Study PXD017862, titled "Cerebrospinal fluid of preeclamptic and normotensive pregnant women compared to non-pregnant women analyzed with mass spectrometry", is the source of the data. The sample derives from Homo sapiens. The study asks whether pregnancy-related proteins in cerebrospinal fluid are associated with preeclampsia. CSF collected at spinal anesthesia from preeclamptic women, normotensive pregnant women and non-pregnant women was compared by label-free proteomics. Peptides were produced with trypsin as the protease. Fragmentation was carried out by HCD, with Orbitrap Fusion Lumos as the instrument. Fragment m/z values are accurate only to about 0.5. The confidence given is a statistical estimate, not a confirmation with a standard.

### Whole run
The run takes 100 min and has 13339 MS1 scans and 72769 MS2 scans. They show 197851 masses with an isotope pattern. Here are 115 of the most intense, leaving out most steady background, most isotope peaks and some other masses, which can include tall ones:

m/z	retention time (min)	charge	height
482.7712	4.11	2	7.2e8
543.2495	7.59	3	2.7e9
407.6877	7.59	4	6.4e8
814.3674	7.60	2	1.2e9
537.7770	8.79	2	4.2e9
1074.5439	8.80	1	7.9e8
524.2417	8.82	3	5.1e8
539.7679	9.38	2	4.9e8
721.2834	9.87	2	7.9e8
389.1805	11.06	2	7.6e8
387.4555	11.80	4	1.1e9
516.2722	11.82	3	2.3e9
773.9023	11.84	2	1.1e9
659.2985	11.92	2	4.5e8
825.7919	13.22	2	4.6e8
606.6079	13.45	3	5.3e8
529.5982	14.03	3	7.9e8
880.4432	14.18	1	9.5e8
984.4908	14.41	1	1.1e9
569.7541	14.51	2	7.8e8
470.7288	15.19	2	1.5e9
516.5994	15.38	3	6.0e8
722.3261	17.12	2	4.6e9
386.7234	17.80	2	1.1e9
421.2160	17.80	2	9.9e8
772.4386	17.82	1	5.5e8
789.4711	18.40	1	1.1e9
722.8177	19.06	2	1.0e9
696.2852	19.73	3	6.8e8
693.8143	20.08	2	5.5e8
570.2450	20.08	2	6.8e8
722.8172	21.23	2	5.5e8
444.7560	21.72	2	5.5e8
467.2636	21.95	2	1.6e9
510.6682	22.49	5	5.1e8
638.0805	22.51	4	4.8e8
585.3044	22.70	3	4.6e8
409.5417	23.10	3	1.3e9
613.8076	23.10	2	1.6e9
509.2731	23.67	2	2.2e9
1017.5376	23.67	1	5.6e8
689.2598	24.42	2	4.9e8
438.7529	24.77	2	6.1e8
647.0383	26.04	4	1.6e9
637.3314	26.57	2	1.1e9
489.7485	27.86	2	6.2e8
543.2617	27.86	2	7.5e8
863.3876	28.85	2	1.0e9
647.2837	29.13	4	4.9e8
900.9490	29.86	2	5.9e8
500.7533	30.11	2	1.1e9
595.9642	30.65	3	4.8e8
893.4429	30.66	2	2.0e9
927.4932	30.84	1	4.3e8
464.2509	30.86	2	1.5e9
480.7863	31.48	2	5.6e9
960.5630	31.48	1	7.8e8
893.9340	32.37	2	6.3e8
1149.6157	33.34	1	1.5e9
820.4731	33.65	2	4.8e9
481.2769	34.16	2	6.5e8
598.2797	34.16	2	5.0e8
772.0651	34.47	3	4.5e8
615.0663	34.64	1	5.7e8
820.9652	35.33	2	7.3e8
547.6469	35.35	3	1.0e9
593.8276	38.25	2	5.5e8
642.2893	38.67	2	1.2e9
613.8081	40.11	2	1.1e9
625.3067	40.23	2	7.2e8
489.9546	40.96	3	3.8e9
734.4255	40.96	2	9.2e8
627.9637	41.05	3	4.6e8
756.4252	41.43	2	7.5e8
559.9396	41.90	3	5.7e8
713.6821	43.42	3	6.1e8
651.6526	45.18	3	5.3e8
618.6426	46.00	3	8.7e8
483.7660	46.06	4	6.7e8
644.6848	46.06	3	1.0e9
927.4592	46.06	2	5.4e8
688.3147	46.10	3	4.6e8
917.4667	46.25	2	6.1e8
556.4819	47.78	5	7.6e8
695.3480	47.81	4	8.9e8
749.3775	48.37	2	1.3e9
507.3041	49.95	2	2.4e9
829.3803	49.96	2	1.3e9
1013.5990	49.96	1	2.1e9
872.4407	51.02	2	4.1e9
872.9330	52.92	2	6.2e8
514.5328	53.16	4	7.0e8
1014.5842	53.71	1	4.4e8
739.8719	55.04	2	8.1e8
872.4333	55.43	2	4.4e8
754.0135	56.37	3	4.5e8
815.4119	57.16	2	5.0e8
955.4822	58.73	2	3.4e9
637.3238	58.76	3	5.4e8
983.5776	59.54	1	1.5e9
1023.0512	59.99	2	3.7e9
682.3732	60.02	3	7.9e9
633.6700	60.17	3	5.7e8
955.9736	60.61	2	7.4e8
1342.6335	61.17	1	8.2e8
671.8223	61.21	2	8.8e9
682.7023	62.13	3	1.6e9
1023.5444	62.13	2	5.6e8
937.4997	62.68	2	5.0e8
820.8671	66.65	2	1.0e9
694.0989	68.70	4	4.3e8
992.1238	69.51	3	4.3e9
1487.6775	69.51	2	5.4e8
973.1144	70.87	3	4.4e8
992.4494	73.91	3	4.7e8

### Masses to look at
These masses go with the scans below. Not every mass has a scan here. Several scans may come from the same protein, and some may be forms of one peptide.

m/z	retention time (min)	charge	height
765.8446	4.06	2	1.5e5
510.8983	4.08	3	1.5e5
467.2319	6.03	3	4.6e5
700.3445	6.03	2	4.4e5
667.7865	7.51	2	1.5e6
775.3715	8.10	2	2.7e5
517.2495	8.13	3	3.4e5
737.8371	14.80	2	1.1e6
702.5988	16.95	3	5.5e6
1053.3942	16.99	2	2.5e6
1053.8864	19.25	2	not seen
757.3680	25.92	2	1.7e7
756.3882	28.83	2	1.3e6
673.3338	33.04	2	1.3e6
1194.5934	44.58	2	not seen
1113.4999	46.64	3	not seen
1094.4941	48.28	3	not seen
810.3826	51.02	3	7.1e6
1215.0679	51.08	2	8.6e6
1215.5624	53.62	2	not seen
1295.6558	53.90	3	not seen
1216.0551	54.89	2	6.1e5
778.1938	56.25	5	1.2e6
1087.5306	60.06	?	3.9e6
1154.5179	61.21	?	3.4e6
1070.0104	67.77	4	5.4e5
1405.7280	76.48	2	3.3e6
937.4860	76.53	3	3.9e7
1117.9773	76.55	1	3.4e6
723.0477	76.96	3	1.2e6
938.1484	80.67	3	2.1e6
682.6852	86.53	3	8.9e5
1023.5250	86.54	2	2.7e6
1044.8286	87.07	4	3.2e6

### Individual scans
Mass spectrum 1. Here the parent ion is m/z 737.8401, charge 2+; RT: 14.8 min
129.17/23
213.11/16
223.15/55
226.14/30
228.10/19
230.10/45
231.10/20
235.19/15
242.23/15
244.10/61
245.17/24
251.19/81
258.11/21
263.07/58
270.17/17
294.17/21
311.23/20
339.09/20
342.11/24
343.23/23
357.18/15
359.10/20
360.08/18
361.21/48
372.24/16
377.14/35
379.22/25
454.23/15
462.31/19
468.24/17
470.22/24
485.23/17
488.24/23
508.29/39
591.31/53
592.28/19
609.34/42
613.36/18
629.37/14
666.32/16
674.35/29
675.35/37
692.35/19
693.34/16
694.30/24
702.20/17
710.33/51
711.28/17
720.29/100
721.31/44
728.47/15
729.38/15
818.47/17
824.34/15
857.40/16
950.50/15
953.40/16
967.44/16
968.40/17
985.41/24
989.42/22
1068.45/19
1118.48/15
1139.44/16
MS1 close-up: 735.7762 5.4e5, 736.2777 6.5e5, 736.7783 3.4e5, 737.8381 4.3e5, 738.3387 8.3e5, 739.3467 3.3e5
Fragment assignments:
b2-H2O 226.14
b2 244.10
y2 263.07
b3-H2O 339.09
b3 357.18
y3-H2O 359.10
y3 377.14
b4-H2O 468.24
b6-H2O 710.33
b6 728.47
b7 857.40
b8-H2O 967.44
b8-NH3 968.40
b8 985.41
y8 989.42
y9 1118.48
Proposed sequence: ENIEKNEQINDE
Probability: 0.99
Other candidates: none in contention

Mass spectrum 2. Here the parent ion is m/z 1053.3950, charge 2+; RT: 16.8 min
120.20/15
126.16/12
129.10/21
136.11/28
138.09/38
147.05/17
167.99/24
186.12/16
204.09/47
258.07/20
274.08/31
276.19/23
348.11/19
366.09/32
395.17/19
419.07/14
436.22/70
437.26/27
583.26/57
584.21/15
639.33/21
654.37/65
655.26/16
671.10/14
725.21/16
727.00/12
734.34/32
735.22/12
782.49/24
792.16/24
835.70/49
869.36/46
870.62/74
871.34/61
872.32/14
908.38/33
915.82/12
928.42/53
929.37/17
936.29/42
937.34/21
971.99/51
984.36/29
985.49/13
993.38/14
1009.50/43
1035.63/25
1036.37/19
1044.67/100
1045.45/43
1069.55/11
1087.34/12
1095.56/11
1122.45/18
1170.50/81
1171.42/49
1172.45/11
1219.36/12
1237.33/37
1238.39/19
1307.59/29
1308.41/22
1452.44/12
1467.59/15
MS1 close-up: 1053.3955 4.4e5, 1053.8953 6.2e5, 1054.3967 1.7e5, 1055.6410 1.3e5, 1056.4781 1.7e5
Fragment assignments:
immonium F 120.20
y1-H2O 129.10
y1 147.05
y2-H2O 258.07
y2 276.19
b3-H2O 348.11
b3 366.09
b4-H2O or y3-NH3 419.07
y3 436.22
y4 583.26
y4 13C 584.21
b6 639.33
y5 or y11^2 654.37
y12^2 734.34
y6 782.49
y14^2 or b15^2 835.70
y7 869.36
b16^2 915.82
y16^2 928.42
b8 936.29
b8 13C 937.34
y17^2 971.99
y8 984.36
y8 13C 985.49
b9 993.38
prec-H2O^2 1044.67
b10 1122.45
y10 1170.50
y10 13C 1171.42
b11-H2O 1219.36
b11 1237.33
b11 13C 1238.39
y11 1307.59
y11 13C 1308.41
b13 1452.44
y12 1467.59
Proposed sequence: YSDASDC[Carbamidomethyl]HGEDSQAFC[Carbamidomethyl]EK
Probability: 0.99
Other candidates: none in contention

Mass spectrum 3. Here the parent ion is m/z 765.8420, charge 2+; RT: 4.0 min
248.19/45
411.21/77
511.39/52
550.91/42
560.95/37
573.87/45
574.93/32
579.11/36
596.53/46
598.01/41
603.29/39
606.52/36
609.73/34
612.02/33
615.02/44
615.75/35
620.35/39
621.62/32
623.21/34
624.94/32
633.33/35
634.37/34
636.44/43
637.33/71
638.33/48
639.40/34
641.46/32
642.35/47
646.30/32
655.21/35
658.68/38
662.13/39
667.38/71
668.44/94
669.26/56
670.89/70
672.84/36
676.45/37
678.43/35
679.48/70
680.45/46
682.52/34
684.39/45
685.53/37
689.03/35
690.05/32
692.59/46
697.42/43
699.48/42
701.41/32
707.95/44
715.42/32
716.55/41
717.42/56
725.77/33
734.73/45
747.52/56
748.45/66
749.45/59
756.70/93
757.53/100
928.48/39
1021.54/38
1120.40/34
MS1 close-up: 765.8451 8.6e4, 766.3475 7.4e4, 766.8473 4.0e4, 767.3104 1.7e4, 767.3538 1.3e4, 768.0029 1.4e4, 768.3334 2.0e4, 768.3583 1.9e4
Fragment assignments:
y2 248.19
y3 411.21
y10^2 550.91
b6 603.29
y13^2 715.42
prec-H2O^2 756.70
y8 928.48
b10 1021.54
b11 1120.40
Proposed sequence: TAQ[Deamidated]EGDHGSHVYTK
Probability: 0.90
Other candidates: none in contention

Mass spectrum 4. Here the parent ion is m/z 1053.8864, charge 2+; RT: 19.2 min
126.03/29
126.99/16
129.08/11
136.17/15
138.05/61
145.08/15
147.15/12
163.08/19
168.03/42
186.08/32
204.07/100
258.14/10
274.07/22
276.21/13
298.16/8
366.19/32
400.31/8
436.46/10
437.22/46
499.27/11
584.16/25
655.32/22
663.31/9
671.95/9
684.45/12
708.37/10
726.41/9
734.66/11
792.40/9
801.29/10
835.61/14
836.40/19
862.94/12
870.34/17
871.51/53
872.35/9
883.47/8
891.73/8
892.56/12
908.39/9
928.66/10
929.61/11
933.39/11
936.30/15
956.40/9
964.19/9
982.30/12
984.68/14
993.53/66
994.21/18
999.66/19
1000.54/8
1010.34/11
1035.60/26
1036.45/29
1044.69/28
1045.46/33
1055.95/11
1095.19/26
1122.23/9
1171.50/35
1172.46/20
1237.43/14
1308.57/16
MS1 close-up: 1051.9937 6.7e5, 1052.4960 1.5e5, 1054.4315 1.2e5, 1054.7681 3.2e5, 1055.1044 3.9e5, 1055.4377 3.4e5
Fragment assignments: none
Proposed sequence: unknown

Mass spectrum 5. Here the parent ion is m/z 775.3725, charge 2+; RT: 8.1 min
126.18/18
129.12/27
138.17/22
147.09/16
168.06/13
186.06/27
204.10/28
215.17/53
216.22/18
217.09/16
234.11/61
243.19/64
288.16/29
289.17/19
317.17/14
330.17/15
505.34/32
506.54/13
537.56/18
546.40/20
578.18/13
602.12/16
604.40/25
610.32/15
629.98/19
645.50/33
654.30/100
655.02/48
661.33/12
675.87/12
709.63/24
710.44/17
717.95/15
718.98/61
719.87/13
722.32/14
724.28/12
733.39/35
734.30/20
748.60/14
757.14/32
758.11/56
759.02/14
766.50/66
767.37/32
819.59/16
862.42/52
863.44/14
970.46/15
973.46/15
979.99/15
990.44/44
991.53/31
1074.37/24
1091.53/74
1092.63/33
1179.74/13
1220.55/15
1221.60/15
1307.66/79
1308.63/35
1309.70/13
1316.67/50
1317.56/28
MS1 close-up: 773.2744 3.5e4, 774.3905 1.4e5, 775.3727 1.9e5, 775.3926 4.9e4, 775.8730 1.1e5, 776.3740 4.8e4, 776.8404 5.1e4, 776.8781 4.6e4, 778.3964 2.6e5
Fragment assignments:
y1-H2O 129.12
y1 147.09
a2 215.17
y2 234.11
b2 243.19
b3 330.17
y4 505.34
y9^2 546.40
y5 604.40
y11^2 654.30
y12^2 718.98
y6 733.39
y6 13C 734.30
prec-H2O^2 766.50
y7 862.42
y7 13C 863.44
y8-NH3 973.46
y8 990.44
y8 13C 991.53
y9 1091.53
y9 13C 1092.63
y10 1220.55
y11 1307.66
y11 13C 1308.63
b11 1316.67
b11 13C 1317.56
Proposed sequence: IESQ[Deamidated]TQEEVRDSK
Probability: 0.98
Other candidates: none in contention

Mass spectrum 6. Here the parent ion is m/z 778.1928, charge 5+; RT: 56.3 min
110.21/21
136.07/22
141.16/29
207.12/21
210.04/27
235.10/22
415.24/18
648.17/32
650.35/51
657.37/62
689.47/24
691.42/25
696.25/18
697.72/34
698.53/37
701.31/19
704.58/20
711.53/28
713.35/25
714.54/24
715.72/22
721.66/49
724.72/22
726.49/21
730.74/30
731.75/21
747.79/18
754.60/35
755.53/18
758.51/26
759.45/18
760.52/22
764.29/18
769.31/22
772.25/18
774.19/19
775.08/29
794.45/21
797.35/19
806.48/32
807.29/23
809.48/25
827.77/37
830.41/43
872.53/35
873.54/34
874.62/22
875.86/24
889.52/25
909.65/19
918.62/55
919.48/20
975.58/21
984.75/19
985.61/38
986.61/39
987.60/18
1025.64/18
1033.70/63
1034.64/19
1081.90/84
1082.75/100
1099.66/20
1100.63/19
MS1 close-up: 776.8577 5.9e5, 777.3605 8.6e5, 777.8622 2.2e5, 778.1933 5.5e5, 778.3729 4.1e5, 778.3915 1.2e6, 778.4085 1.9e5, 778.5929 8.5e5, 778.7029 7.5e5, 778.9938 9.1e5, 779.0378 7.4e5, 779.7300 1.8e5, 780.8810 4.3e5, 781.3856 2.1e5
Fragment assignments:
immonium H 110.21
immonium Y 136.07
a2 207.12
b2 235.10
y7 701.31
b12^2 704.58
b6 713.35
b19^3 730.74
y8 758.51
b21^3 806.48
y23^3 827.77
b22^3 830.41
y10 986.61
y10 13C 987.60
b29^3 1081.90
y11 1099.66
Proposed sequence: SFVHLEPMSHELPC[Carbamidomethyl]GHTQTVQ[Deamidated]AHYILN[Deamidated]GGTLLGLK
Probability: 0.25
Other candidates: SFVHLEPMSHELPC[Carbamidomethyl]GHTQ[Deamidated]TVQAHYILN[Deamidated]GGTLLGLK (0.25); SFVHLEPMSHELPC[Carbamidomethyl]GHTQTVQ[Deamidated]AHYILNGGTLLGLK via the M+1 peak (0.10); SFVHLEPMSHELPC[Carbamidomethyl]GHTQ[Deamidated]TVQAHYILNGGTLLGLK via the M+1 peak (0.10)

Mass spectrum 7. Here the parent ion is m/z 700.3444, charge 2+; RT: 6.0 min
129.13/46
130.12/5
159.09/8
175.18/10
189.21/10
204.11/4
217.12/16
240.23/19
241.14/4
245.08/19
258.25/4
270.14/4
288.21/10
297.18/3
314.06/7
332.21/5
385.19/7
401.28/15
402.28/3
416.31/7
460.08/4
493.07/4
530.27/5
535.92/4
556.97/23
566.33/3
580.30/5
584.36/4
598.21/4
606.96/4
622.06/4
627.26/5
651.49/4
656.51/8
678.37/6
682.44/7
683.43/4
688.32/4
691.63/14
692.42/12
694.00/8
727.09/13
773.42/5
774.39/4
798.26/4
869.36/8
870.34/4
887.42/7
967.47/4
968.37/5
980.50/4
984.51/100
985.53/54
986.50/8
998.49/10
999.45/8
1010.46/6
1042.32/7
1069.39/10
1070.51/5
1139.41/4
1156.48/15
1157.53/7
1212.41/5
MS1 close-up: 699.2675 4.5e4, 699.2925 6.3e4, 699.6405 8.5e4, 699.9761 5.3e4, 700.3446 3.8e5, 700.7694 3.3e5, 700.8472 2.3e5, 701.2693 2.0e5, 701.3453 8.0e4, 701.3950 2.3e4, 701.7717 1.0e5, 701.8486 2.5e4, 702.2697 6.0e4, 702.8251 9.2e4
Fragment assignments:
b2 159.09
y1 175.18
b3-H2O 270.14
b3 288.21
y3 401.28
y3 13C 402.28
b4 416.31
y4 530.27
y10^2 556.97
b6 627.26
prec-H2O^2 691.63
y7 773.42
y8-H2O 869.36
y8-H2O 13C 870.34
y8 887.42
y9-NH3 967.47
y9 984.51
y9 13C 985.53
Proposed sequence: TGEKPNGSVEPER
Probability: 0.99
Other candidates: none in contention

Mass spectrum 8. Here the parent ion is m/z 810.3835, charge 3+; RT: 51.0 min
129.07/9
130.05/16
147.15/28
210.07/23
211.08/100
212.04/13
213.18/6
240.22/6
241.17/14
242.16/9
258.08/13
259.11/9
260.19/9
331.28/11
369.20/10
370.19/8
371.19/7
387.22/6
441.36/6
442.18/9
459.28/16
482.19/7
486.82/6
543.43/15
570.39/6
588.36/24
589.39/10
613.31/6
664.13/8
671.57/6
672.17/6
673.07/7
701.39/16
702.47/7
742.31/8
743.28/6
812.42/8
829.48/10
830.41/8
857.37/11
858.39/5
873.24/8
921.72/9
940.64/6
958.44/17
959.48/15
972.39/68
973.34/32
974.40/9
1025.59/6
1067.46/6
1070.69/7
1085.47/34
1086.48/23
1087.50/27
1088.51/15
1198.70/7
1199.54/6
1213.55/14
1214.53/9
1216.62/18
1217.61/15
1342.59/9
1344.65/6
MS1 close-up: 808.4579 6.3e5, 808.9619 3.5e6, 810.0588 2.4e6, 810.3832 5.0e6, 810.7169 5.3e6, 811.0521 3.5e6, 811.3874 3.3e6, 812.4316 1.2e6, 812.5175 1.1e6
Fragment assignments:
y1-H2O 129.07
y1-NH3 130.05
y1 147.15
y2 260.19
y3 331.28
y4-H2O 441.36
y4-NH3 442.18
y4 459.28
b11^2 543.43
y5-H2O 570.39
y5 588.36
y5 13C 589.39
b7 613.31
y11^2 673.07
y6 701.39
y6 13C 702.47
b8 742.31
y7-NH3 812.42
y7 829.48
b9 857.37
b9 13C 858.39
b17^2 921.72
y8-H2O 940.64
y8 958.44
b10 972.39
b10 13C 973.34
b11-H2O 1067.46
b11 or b20^2 1085.47
y9 1087.50
y10-H2O 1198.70
b12 1213.55
b12 13C 1214.53
y10 1216.62
y10 13C 1217.61
b13 1342.59
y11 1344.65
Proposed sequence: VPGQGSSEDDLQEEEQIEQAIK
Probability: 0.99
Other candidates: none in contention

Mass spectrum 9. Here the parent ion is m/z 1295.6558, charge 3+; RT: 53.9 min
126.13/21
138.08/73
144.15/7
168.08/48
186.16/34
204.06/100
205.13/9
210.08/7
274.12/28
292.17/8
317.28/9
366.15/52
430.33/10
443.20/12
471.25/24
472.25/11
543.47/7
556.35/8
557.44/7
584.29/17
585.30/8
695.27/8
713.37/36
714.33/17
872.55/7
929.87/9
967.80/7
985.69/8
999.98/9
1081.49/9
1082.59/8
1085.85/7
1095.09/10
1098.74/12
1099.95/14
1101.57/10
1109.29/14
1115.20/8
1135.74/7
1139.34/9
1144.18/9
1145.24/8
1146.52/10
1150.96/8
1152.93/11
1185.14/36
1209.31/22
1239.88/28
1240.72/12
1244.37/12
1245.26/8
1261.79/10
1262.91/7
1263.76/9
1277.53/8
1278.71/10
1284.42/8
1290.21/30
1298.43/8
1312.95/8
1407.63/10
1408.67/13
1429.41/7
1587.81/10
Fragment assignments:
b3^2 168.08
y3 317.28
y4 430.33
a4 443.20
b4 471.25
y5 543.47
a5 556.35
b5 584.29
b5 13C 585.30
b6-H2O or b12-H2O^2 695.27
b6 713.37
b6 13C 714.33
y9 872.55
b16^2 or b24^3 929.87
y10 985.69
b29^3 1081.49
b19^2 1095.09
y11 1098.74
y30^3 1101.57
b30^3 1115.20
b20-H2O^2 1135.74
b31^3 1152.93
y23^2 1239.88
b22^2 1244.37
y12 1261.79
y12 13C 1262.91
b23^2 1312.95
b12 1407.63
y26^2 1429.41
Proposed sequence: SFVHLEPMSHELPC[Carbamidomethyl]GHTQTVQAHYILNGGTLLGLK
Probability: 0.98
Other candidates: none in contention

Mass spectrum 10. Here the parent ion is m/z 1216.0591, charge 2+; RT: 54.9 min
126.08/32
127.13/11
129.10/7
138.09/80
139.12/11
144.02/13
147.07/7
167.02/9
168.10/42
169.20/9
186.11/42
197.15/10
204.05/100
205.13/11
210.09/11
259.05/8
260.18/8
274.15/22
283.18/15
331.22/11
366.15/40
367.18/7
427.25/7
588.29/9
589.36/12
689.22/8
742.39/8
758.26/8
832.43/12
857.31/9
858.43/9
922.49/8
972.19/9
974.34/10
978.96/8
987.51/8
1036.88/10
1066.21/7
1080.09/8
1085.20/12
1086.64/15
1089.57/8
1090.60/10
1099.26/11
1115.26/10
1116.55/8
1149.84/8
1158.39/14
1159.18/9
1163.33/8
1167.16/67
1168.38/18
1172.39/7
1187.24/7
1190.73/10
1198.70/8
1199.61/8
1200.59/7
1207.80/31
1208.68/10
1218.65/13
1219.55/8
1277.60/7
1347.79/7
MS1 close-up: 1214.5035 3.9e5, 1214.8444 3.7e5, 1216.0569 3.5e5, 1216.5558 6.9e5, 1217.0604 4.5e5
Compared with scan 8, this peptide measures about 1.97 Da heavier. Recurring here: that scan's b8, b9, b10, y1, y2 and y3.
Fragment assignments:
y1-H2O 129.10
y1 147.07
b2 197.15
y2 260.18
y3 331.22
y5 589.36
b8 742.39
b9 857.31
b10 972.19
y9 1089.57
y10 1218.65
y10 13C 1219.55
Proposed sequence: VPGQGSSEDDLQEEEQ[Deamidated]IEQ[Deamidated]AIK
Probability: 0.70
Other candidates: VPGQGSSEDDLQEEEQIEQ[Deamidated]AIK via the M+1 peak (0.10)

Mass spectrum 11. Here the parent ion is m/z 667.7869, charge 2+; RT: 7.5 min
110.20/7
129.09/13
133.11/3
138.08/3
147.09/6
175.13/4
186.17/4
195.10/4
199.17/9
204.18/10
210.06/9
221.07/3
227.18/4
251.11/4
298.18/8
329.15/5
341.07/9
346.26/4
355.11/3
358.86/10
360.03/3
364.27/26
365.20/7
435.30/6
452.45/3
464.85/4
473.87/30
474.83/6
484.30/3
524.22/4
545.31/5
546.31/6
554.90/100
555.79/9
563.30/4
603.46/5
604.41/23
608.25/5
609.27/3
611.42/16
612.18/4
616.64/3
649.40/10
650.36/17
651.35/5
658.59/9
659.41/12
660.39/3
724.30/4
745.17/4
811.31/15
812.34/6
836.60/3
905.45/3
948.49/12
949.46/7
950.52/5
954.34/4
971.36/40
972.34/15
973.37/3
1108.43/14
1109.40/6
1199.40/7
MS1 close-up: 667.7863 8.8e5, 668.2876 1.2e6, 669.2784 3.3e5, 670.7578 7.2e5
Fragment assignments:
immonium H 110.20
y1-H2O 129.09
y1 147.09
y2-H2O 186.17
a2 199.17
y2 204.18
b2 227.18
b3 or y3 364.27
y4 435.30
b4 524.22
y9^2 554.90
b5 or y10^2 611.42
prec-H2O^2 658.59
y6 724.30
y7 811.31
y7 13C 812.34
y8 971.36
y8 13C 972.34
y9 1108.43
y9 13C 1109.40
Proposed sequence: ILHC[Carbamidomethyl]SC[Carbamidomethyl]Q[Deamidated]AC[Carbamidomethyl]GK
Probability: 0.50
Other candidates: none in contention

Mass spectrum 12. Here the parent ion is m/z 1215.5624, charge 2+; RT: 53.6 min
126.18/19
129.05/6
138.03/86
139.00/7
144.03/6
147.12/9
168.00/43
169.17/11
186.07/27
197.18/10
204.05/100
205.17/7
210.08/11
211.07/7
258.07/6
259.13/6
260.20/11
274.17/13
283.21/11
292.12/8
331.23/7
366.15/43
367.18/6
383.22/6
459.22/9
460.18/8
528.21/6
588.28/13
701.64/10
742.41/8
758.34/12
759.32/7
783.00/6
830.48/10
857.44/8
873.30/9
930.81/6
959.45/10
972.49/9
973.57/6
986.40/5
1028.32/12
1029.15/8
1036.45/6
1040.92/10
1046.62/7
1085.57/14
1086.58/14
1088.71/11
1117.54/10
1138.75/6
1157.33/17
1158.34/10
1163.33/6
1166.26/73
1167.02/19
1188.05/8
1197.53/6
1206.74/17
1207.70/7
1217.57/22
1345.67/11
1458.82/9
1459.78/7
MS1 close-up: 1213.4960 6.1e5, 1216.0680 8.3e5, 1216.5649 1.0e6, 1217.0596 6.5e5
Relative to scan 8, the neutral mass is about 0.98 Da heavier. The peaks in common include that scan's b9, b10, y1, y2, y3, y4, y5 and y6.
Fragment assignments:
y1-H2O 129.05
y1 147.12
b2 197.18
y2 260.20
y3 331.23
y4 459.22
y5 588.28
y6 701.64
b8 742.41
y7 830.48
b9 857.44
y8 959.45
b10 972.49
b10 13C 973.57
b11 1085.57
y9 1088.71
y20^2 1117.54
y21^2 1166.26
prec-H2O^2 1206.74
y10 1217.57
y11 1345.67
y12 1458.82
y12 13C 1459.78
Proposed sequence: VPGQGSSEDDLQEEEQ[Deamidated]IEQAIK
Probability: 0.98
Other candidates: none in contention

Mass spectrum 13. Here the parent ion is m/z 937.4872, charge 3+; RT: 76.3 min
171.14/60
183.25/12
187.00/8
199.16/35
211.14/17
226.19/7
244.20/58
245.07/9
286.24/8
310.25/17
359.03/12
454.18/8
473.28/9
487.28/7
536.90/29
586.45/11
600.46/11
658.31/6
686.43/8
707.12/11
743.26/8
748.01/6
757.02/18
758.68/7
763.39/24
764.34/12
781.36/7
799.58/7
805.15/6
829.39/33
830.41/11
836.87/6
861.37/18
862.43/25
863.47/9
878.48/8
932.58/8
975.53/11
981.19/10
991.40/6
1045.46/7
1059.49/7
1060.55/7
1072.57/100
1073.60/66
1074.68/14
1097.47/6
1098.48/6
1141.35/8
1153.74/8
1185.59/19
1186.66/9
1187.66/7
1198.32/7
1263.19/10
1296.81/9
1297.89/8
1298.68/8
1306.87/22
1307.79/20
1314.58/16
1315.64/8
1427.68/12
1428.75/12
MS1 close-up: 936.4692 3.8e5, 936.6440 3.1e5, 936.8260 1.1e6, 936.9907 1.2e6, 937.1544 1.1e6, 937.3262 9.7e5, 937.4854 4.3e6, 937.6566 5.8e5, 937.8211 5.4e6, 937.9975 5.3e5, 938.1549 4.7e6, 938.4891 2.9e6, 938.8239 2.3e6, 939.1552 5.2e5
Fragment assignments:
a2 171.14
b2 199.16
y2-H2O 226.19
y2 244.20
b3 286.24
y3 359.03
y4 487.28
y9^2 536.90
y5 600.46
b13-H2O^2 748.01
b13^2 757.02
y6 763.39
y6 13C 764.34
b15-NH3^2 or b15-H2O^2 861.37
y7 862.43
y7 13C 863.47
y8 975.53
b9 1059.49
y9 1072.57
y9 13C 1073.60
b20-H2O^2 1153.74
y10 1185.59
y10 13C 1186.66
y21^2 1263.19
y22^2 1306.87
y12 1427.68
y12 13C 1428.75
Proposed sequence: VVSMDENFHPLNELIPLVYIQDPK
Probability: 0.99
Other candidates: none in contention

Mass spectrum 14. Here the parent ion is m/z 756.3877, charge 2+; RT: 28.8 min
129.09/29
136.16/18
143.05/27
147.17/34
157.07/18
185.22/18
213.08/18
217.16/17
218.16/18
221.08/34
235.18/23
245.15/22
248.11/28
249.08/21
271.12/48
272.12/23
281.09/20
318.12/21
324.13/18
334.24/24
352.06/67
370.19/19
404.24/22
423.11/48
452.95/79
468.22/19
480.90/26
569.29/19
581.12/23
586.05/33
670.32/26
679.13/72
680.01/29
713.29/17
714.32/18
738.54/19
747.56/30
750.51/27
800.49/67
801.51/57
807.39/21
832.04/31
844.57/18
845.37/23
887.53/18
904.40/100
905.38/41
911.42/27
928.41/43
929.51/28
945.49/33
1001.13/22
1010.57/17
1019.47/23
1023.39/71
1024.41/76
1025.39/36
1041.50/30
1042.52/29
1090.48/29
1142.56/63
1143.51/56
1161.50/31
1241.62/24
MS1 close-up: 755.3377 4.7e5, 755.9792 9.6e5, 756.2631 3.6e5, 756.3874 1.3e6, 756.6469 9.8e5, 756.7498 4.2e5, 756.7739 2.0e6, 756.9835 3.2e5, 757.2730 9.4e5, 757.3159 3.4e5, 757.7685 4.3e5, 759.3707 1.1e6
Fragment assignments:
y1-H2O 129.09
b2 143.05
y1 147.17
y2-NH3 217.16
b3 271.12
b4 370.19
y4 468.22
y5 569.29
y7 713.29
prec-H2O^2 747.56
y8 800.49
y9-NH3 911.42
y9 928.41
y9 13C 929.51
y10 1041.50
y11 1142.56
y11 13C 1143.51
y12 1241.62
Proposed sequence: AAQVTIQSSGTFSSK
Probability: 0.99
Other candidates: none in contention

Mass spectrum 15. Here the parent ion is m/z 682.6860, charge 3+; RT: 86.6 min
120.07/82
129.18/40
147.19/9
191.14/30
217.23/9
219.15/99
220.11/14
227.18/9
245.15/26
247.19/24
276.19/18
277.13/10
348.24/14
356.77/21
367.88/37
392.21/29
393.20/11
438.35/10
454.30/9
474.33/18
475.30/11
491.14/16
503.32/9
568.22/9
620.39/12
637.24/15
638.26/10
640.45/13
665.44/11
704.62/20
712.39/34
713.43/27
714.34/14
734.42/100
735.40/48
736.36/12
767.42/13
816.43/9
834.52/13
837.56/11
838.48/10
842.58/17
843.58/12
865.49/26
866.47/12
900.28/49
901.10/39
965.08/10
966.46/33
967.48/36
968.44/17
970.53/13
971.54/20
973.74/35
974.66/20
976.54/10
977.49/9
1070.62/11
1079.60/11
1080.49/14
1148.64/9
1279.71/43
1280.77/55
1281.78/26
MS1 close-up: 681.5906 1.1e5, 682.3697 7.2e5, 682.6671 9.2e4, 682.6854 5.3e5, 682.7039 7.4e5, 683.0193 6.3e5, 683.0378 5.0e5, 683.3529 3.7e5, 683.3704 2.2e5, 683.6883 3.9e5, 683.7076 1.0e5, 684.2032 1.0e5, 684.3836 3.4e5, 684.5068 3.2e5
Fragment assignments:
immonium F 120.07
a2 191.14
b2 219.15
b3 348.24
y6^2 367.88
y4 474.33
y5-NH3 620.39
y5 637.24
y6 734.42
y6 13C 735.40
y7 865.49
y7 13C 866.47
y8 966.46
b8 967.48
b8 13C 968.44
y9 1079.60
b9 1080.49
Proposed sequence: AFQ[Deamidated]PFFVELTMPYSVIR
Probability: 0.95
Other candidates: none in contention

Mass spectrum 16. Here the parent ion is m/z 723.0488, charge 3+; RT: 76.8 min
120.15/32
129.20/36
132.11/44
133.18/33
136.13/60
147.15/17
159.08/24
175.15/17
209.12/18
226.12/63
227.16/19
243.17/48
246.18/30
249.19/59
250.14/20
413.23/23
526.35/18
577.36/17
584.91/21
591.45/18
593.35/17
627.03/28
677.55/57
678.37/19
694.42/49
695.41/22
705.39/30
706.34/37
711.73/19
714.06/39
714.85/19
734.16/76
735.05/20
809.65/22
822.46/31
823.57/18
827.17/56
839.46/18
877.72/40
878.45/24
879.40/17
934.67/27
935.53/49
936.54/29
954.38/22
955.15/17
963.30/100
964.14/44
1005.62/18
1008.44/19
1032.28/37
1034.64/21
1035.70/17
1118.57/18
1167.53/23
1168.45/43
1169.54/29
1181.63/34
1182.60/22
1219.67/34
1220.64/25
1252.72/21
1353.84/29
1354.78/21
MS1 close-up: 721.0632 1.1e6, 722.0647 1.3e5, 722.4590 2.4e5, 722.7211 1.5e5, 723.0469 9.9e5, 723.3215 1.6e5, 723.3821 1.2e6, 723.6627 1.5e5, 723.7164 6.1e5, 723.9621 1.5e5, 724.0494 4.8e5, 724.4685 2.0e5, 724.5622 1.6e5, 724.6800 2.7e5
Fragment assignments:
immonium F 120.15
immonium W 159.08
y1 175.15
b2-NH3 226.12
b2 243.17
y2 246.18
y10^2 591.45
y5 593.35
y11^2 627.03
y12^2 677.55
y6 694.42
y6 13C 695.41
y13^2 734.16
y7 822.46
y7 13C 823.57
y14^2 827.17
y15^2 877.72
y16^2 934.67
y8 935.53
y8 13C 936.54
y17^2 963.30
y9 1034.64
y9 13C 1035.70
y10 1181.63
y10 13C 1182.60
y11 1252.72
y12 1353.84
y12 13C 1354.78
Proposed sequence: NQGNTWLTAFVLKTFAQ[Deamidated]AR
Probability: 0.95
Other candidates: none in contention

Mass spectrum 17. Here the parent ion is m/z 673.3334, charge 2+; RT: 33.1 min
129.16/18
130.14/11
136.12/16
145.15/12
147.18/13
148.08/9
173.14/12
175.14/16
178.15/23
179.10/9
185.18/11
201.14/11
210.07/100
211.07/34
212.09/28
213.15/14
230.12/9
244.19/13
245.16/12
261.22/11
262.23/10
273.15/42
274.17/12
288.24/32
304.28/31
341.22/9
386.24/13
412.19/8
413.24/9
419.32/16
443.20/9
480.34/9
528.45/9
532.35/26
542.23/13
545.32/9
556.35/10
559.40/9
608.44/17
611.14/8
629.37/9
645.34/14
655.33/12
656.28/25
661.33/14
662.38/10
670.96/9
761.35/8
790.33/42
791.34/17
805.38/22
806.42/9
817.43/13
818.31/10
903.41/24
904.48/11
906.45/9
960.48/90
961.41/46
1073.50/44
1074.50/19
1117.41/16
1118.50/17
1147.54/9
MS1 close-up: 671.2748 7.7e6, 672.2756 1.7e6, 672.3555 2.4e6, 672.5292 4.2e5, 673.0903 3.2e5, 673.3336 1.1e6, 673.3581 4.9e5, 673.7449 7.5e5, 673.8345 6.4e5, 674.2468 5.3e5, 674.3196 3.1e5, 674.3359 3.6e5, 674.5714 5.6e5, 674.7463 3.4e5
Fragment assignments:
b2 145.15
y1 175.14
b3 273.15
y2 288.24
b4 386.24
b5 443.20
y4 532.35
b6 556.35
y5 661.33
y6 790.33
y6 13C 791.34
y7 903.41
y7 13C 904.48
y8 960.48
y8 13C 961.41
y9 1073.50
y9 13C 1074.50
Proposed sequence: SGQLGIQ[Deamidated]EEDLR
Probability: 0.98
Other candidates: none in contention

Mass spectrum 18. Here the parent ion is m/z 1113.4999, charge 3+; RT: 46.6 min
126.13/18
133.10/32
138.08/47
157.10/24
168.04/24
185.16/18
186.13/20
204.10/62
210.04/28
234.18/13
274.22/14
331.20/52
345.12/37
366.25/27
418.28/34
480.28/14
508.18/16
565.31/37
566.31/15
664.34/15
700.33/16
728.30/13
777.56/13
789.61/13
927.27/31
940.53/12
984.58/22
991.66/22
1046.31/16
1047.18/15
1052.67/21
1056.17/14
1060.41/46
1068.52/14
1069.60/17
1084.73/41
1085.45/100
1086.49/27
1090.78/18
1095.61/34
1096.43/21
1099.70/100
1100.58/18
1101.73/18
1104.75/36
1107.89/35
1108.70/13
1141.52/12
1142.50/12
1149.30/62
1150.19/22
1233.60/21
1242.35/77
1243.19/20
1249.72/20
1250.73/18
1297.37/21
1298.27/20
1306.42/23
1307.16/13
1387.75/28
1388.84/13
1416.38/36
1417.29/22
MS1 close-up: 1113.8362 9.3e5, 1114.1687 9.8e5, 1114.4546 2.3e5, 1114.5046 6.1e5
Fragment assignments:
a2 157.10
b2 185.16
y2 234.18
y3 331.20
b3 345.12
y4 418.28
b4 508.18
y5 565.31
y5 13C 566.31
y6 664.34
a6 700.33
b6 728.30
y7 777.56
y16^2 927.27
y8 940.53
y17^2 991.66
y18^2 1056.17
y27^3 1084.73
y10-NH3 1095.61
y10-NH3 13C 1096.43
y19^2 1099.70
prec-H2O^3 1107.89
b9 1141.52
y20^2 1149.30
y21^2 1242.35
y11 1249.72
y11 13C 1250.73
y22^2 1306.42
b23^2 or y23^2 1387.75
y24^2 1416.38
Proposed sequence: SPC[Carbamidomethyl]YGYQWVSEEHEEAHHTAYLVFSPSK
Probability: 0.99
Other candidates: none in contention

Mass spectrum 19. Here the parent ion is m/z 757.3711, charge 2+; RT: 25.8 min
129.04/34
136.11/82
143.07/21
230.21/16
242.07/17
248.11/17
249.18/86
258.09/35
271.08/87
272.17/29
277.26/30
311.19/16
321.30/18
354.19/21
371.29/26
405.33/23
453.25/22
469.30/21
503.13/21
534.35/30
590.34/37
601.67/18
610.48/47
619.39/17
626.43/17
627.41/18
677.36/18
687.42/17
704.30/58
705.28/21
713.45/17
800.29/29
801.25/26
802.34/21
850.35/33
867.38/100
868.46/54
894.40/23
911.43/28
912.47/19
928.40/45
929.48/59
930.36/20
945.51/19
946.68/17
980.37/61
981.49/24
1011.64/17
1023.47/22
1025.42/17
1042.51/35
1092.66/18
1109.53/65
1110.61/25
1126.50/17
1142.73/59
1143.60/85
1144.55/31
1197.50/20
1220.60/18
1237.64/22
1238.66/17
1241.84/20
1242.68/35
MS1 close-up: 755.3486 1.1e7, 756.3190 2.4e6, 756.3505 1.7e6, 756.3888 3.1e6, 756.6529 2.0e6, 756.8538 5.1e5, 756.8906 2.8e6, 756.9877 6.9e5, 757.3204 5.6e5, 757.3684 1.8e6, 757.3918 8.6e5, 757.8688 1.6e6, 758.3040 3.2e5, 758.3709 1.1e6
Against scan 14, the neutral mass is about 1.97 Da heavier. The peaks in common include that scan's b2, y7 and y8.
Fragment assignments:
y1-H2O 129.04
b2 143.07
b3 272.17
y3 321.30
b4-NH3 354.19
b4 371.29
y6 626.43
y7 713.45
y8 800.29
y9-H2O 911.43
y9 929.48
y9 13C 930.36
b10 945.51
y10 1042.51
y11 1143.60
y11 13C 1144.55
y12 1242.68
Proposed sequence: AAQ[Deamidated]VTIQ[Deamidated]SSGTFSSK
Probability: 0.80
Other candidates: AAQVTIQ[Deamidated]SSGTFSSK via the M+1 peak (0.05)

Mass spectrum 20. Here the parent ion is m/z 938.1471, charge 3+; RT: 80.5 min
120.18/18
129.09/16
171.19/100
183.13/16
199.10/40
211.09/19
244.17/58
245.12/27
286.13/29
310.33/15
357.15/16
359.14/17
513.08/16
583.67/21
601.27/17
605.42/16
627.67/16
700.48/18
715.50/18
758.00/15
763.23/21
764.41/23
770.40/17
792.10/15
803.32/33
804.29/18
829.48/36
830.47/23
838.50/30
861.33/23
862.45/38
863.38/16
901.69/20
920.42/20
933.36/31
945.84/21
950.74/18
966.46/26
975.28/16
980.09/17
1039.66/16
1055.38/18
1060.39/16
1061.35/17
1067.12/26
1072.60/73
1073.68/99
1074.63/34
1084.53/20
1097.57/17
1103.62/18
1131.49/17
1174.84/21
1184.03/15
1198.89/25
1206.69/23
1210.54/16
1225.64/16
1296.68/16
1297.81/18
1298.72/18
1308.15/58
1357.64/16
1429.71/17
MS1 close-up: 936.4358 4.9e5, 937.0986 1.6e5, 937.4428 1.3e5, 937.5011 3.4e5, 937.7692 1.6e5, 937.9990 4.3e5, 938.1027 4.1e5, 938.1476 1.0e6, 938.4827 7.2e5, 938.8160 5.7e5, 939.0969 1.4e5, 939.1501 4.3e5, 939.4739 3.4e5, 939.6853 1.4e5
Fragment assignments:
immonium F 120.18
y1-H2O 129.09
a2 171.19
b2 199.10
y2 244.17
b3 286.13
y3 359.14
y6 763.23
y7 862.45
y7 13C 863.38
b17-H2O^2 966.46
b9 1060.39
y18-H2O^2 1067.12
y9 1072.60
b19-H2O^2 1097.57
y11 1298.72
Proposed sequence: VVSMDEN[Deamidated]FHPLNELIPLVYIQDPK via the M+1 peak
Probability: 0.75
Other candidates: VVSMDENFHPLNELIPLVYIQ[Deamidated]DPK via the M+1 peak (0.05); VVSMDEN[Deamidated]FHPLN[Deamidated]ELIPLVYIQDPK (0.05)

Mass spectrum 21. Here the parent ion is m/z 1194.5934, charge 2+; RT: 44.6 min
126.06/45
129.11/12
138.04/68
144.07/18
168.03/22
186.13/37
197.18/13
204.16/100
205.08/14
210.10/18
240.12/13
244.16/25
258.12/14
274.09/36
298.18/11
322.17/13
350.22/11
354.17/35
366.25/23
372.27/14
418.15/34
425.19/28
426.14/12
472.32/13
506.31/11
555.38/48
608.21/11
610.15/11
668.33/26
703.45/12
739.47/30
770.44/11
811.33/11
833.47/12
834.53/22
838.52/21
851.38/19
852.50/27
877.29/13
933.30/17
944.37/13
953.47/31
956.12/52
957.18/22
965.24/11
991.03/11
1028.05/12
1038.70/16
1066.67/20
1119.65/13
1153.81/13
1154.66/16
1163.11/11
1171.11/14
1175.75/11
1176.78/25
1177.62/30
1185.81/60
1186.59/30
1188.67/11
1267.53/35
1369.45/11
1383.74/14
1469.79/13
Fragment assignments:
y1-H2O 129.11
b2-H2O 240.12
b2 258.12
b3-H2O 354.17
b3 372.27
y4 418.15
b4-H2O 425.19
y5 555.38
b6-H2O 610.15
y6 or b7-NH3 668.33
y7 739.47
y8 838.52
y16^2 852.50
y10 1038.70
y11 1153.81
prec-H2O^2 1185.81
y14 1469.79
Proposed sequence: Q[Deamidated]QNAQGGFSSTQDTVVALHALSK
Probability: 0.70
Other candidates: QQ[Deamidated]NAQGGFSSTQDTVVALHALSK (0.20); QQN[Deamidated]AQGGFSSTQDTVVALHALSK (0.05)

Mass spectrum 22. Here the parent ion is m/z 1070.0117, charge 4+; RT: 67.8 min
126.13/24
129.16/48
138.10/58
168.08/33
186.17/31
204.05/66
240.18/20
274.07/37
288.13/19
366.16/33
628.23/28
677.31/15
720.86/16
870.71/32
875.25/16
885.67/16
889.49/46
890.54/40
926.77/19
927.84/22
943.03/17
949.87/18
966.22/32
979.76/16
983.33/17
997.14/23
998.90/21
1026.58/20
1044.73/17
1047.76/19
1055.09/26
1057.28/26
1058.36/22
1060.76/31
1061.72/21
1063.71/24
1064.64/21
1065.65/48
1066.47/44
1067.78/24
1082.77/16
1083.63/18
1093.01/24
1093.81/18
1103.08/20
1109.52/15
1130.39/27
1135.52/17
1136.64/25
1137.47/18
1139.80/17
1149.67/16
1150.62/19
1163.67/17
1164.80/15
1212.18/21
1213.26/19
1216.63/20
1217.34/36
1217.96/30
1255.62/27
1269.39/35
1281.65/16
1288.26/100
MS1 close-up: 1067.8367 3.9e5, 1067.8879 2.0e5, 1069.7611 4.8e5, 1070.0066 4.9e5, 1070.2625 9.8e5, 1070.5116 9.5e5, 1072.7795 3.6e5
Fragment assignments:
b3 288.13
b6 628.23
y5 677.31
y12^2 720.86
b16^2 870.71
y15^2 885.67
y7 889.49
y16^2 943.03
y8 1026.58
y18^2 1057.28
y27^3 1060.76
prec-H2O^4 1065.65
b20^2 1082.77
y28^3 1093.01
y32^3 1217.34
y33^3 1255.62
y22^2 1269.39
Proposed sequence: TGEKPN[Deamidated]GSVEPERELDLPVDLDDISEADLDHPDLFQNR via the M+1 peak
Probability: 0.90
Other candidates: none in contention

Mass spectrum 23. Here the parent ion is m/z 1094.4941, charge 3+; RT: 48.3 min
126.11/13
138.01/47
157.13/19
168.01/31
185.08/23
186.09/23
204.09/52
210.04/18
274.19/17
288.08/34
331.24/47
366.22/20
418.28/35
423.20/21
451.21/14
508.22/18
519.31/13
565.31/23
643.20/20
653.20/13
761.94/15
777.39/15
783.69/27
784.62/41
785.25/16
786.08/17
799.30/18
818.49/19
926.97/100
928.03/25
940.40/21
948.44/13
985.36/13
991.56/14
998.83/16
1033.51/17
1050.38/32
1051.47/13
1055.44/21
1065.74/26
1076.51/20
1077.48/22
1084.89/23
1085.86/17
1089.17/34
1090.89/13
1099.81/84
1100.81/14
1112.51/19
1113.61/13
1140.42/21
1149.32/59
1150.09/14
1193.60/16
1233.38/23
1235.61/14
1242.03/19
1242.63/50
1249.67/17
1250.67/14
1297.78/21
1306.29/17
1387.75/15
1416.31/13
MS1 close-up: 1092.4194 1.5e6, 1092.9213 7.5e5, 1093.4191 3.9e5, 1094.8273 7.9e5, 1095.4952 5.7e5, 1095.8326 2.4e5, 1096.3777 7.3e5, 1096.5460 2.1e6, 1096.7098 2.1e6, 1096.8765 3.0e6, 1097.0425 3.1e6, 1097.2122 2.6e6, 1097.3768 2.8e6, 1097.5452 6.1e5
Compared with scan 18, this peptide measures about 57.02 Da lighter. The peaks in common include that scan's y11, y16^2, y17^2, y19^2, y20^2, y21^2, y22^2 and y24^2. Moved by the same mass, divided by the ion's charge: scan 18's b3 to 288.08, b4 to 451.21, y27^3 to 1065.74.
Fragment assignments:
a2 157.13
b2 185.08
b3 288.08
y3 331.24
y4 418.28
a4 423.20
b4 451.21
b5 508.22
y5 565.31
b6-H2O 653.20
y7 777.39
b7 799.30
y16^2 926.97
b16^2 948.44
b8 985.36
y17^2 991.56
y25^3 998.83
y27^3 1065.74
b18-H2O^2 1076.51
y19^2 1099.81
y10 1112.51
y10 13C 1113.61
y20^2 1149.32
y21^2 1242.03
y11 1249.67
y11 13C 1250.67
y22^2 1306.29
y23^2 1387.75
y24^2 1416.31
Proposed sequence: SPCYGYQWVSEEHEEAHHTAYLVFSPSK
Probability: 0.99
Other candidates: none in contention

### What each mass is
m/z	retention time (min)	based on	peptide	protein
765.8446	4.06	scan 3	TAQ[Deamidated]EGDHGSHVYTK	A2M
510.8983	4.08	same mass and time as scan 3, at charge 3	TAQ[Deamidated]EGDHGSHVYTK	A2M
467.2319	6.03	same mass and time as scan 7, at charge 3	TGEKPNGSVEPER	SCG2
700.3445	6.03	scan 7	TGEKPNGSVEPER	SCG2
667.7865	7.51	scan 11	ILHC[Carbamidomethyl]SC[Carbamidomethyl]Q[Deamidated]AC[Carbamidomethyl]GK (only a guess)	NBL1, if the peptide is right
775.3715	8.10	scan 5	IESQ[Deamidated]TQEEVRDSK	SCG2
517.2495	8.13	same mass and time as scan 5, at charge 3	IESQ[Deamidated]TQEEVRDSK	SCG2
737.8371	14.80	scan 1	ENIEKNEQINDE	SCG2
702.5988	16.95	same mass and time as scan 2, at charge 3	YSDASDC[Carbamidomethyl]HGEDSQAFC[Carbamidomethyl]EK	A2M
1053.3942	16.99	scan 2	YSDASDC[Carbamidomethyl]HGEDSQAFC[Carbamidomethyl]EK	A2M
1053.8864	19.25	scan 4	not assigned	-
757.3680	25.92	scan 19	AAQ[Deamidated]VTIQ[Deamidated]SSGTFSSK (uncertain)	A2M
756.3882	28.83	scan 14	AAQVTIQSSGTFSSK	A2M
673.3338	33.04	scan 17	SGQLGIQ[Deamidated]EEDLR	SCG2
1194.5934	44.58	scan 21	Q[Deamidated]QNAQGGFSSTQDTVVALHALSK (site uncertain)	A2M
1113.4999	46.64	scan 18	SPC[Carbamidomethyl]YGYQWVSEEHEEAHHTAYLVFSPSK	A2M
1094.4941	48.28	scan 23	SPCYGYQWVSEEHEEAHHTAYLVFSPSK	A2M
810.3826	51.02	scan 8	VPGQGSSEDDLQEEEQIEQAIK	SCG2
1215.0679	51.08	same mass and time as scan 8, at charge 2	VPGQGSSEDDLQEEEQIEQAIK	SCG2
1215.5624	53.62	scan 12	VPGQGSSEDDLQEEEQ[Deamidated]IEQAIK	SCG2
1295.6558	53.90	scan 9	SFVHLEPMSHELPC[Carbamidomethyl]GHTQTVQAHYILNGGTLLGLK	A2M
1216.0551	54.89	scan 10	VPGQGSSEDDLQEEEQ[Deamidated]IEQ[Deamidated]AIK (uncertain)	SCG2, if the peptide is right
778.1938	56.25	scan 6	SFVHLEPMSHELPC[Carbamidomethyl]GHTQTVQ[Deamidated]AHYILN[Deamidated]GGTLLGLK (only a guess)	A2M, if the peptide is right
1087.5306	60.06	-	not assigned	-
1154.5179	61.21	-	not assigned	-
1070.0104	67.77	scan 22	TGEKPN[Deamidated]GSVEPERELDLPVDLDDISEADLDHPDLFQNR via the M+1 peak	SCG2
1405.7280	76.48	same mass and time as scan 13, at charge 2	VVSMDENFHPLNELIPLVYIQDPK	A2M
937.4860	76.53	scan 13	VVSMDENFHPLNELIPLVYIQDPK	A2M
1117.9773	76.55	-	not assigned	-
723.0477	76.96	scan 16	NQGNTWLTAFVLKTFAQ[Deamidated]AR	A2M (or a close relative)
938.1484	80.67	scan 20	VVSMDEN[Deamidated]FHPLNELIPLVYIQDPK via the M+1 peak (modification uncertain)	A2M
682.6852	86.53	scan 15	AFQ[Deamidated]PFFVELTMPYSVIR	A2M (or a close relative)
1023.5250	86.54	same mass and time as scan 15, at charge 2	AFQ[Deamidated]PFFVELTMPYSVIR	A2M (or a close relative)
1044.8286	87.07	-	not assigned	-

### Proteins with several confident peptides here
- Scans 1, 5, 7, 8, 12, 17 and 22: 6 peptides of Secretogranin-2 (SCG2, P13521). These scans cover residues 257-281, 285-296, 371-408 and 527-548 of its 617 residues. Scan 10 may belong here too.
- Scans 2, 3, 9, 13, 14, 15, 16, 18, 19, 20, 21 and 23: 9 peptides of Alpha-2-macroglobulin (A2M, P01023). These scans cover residues 148-171, 272-289, 429-491, 788-804, 1035-1053, 1134-1147, 1241-1263 and 1275-1289 of its 1474 residues. 2 of the peptides could also come from a close relative. Scan 6 may belong here too.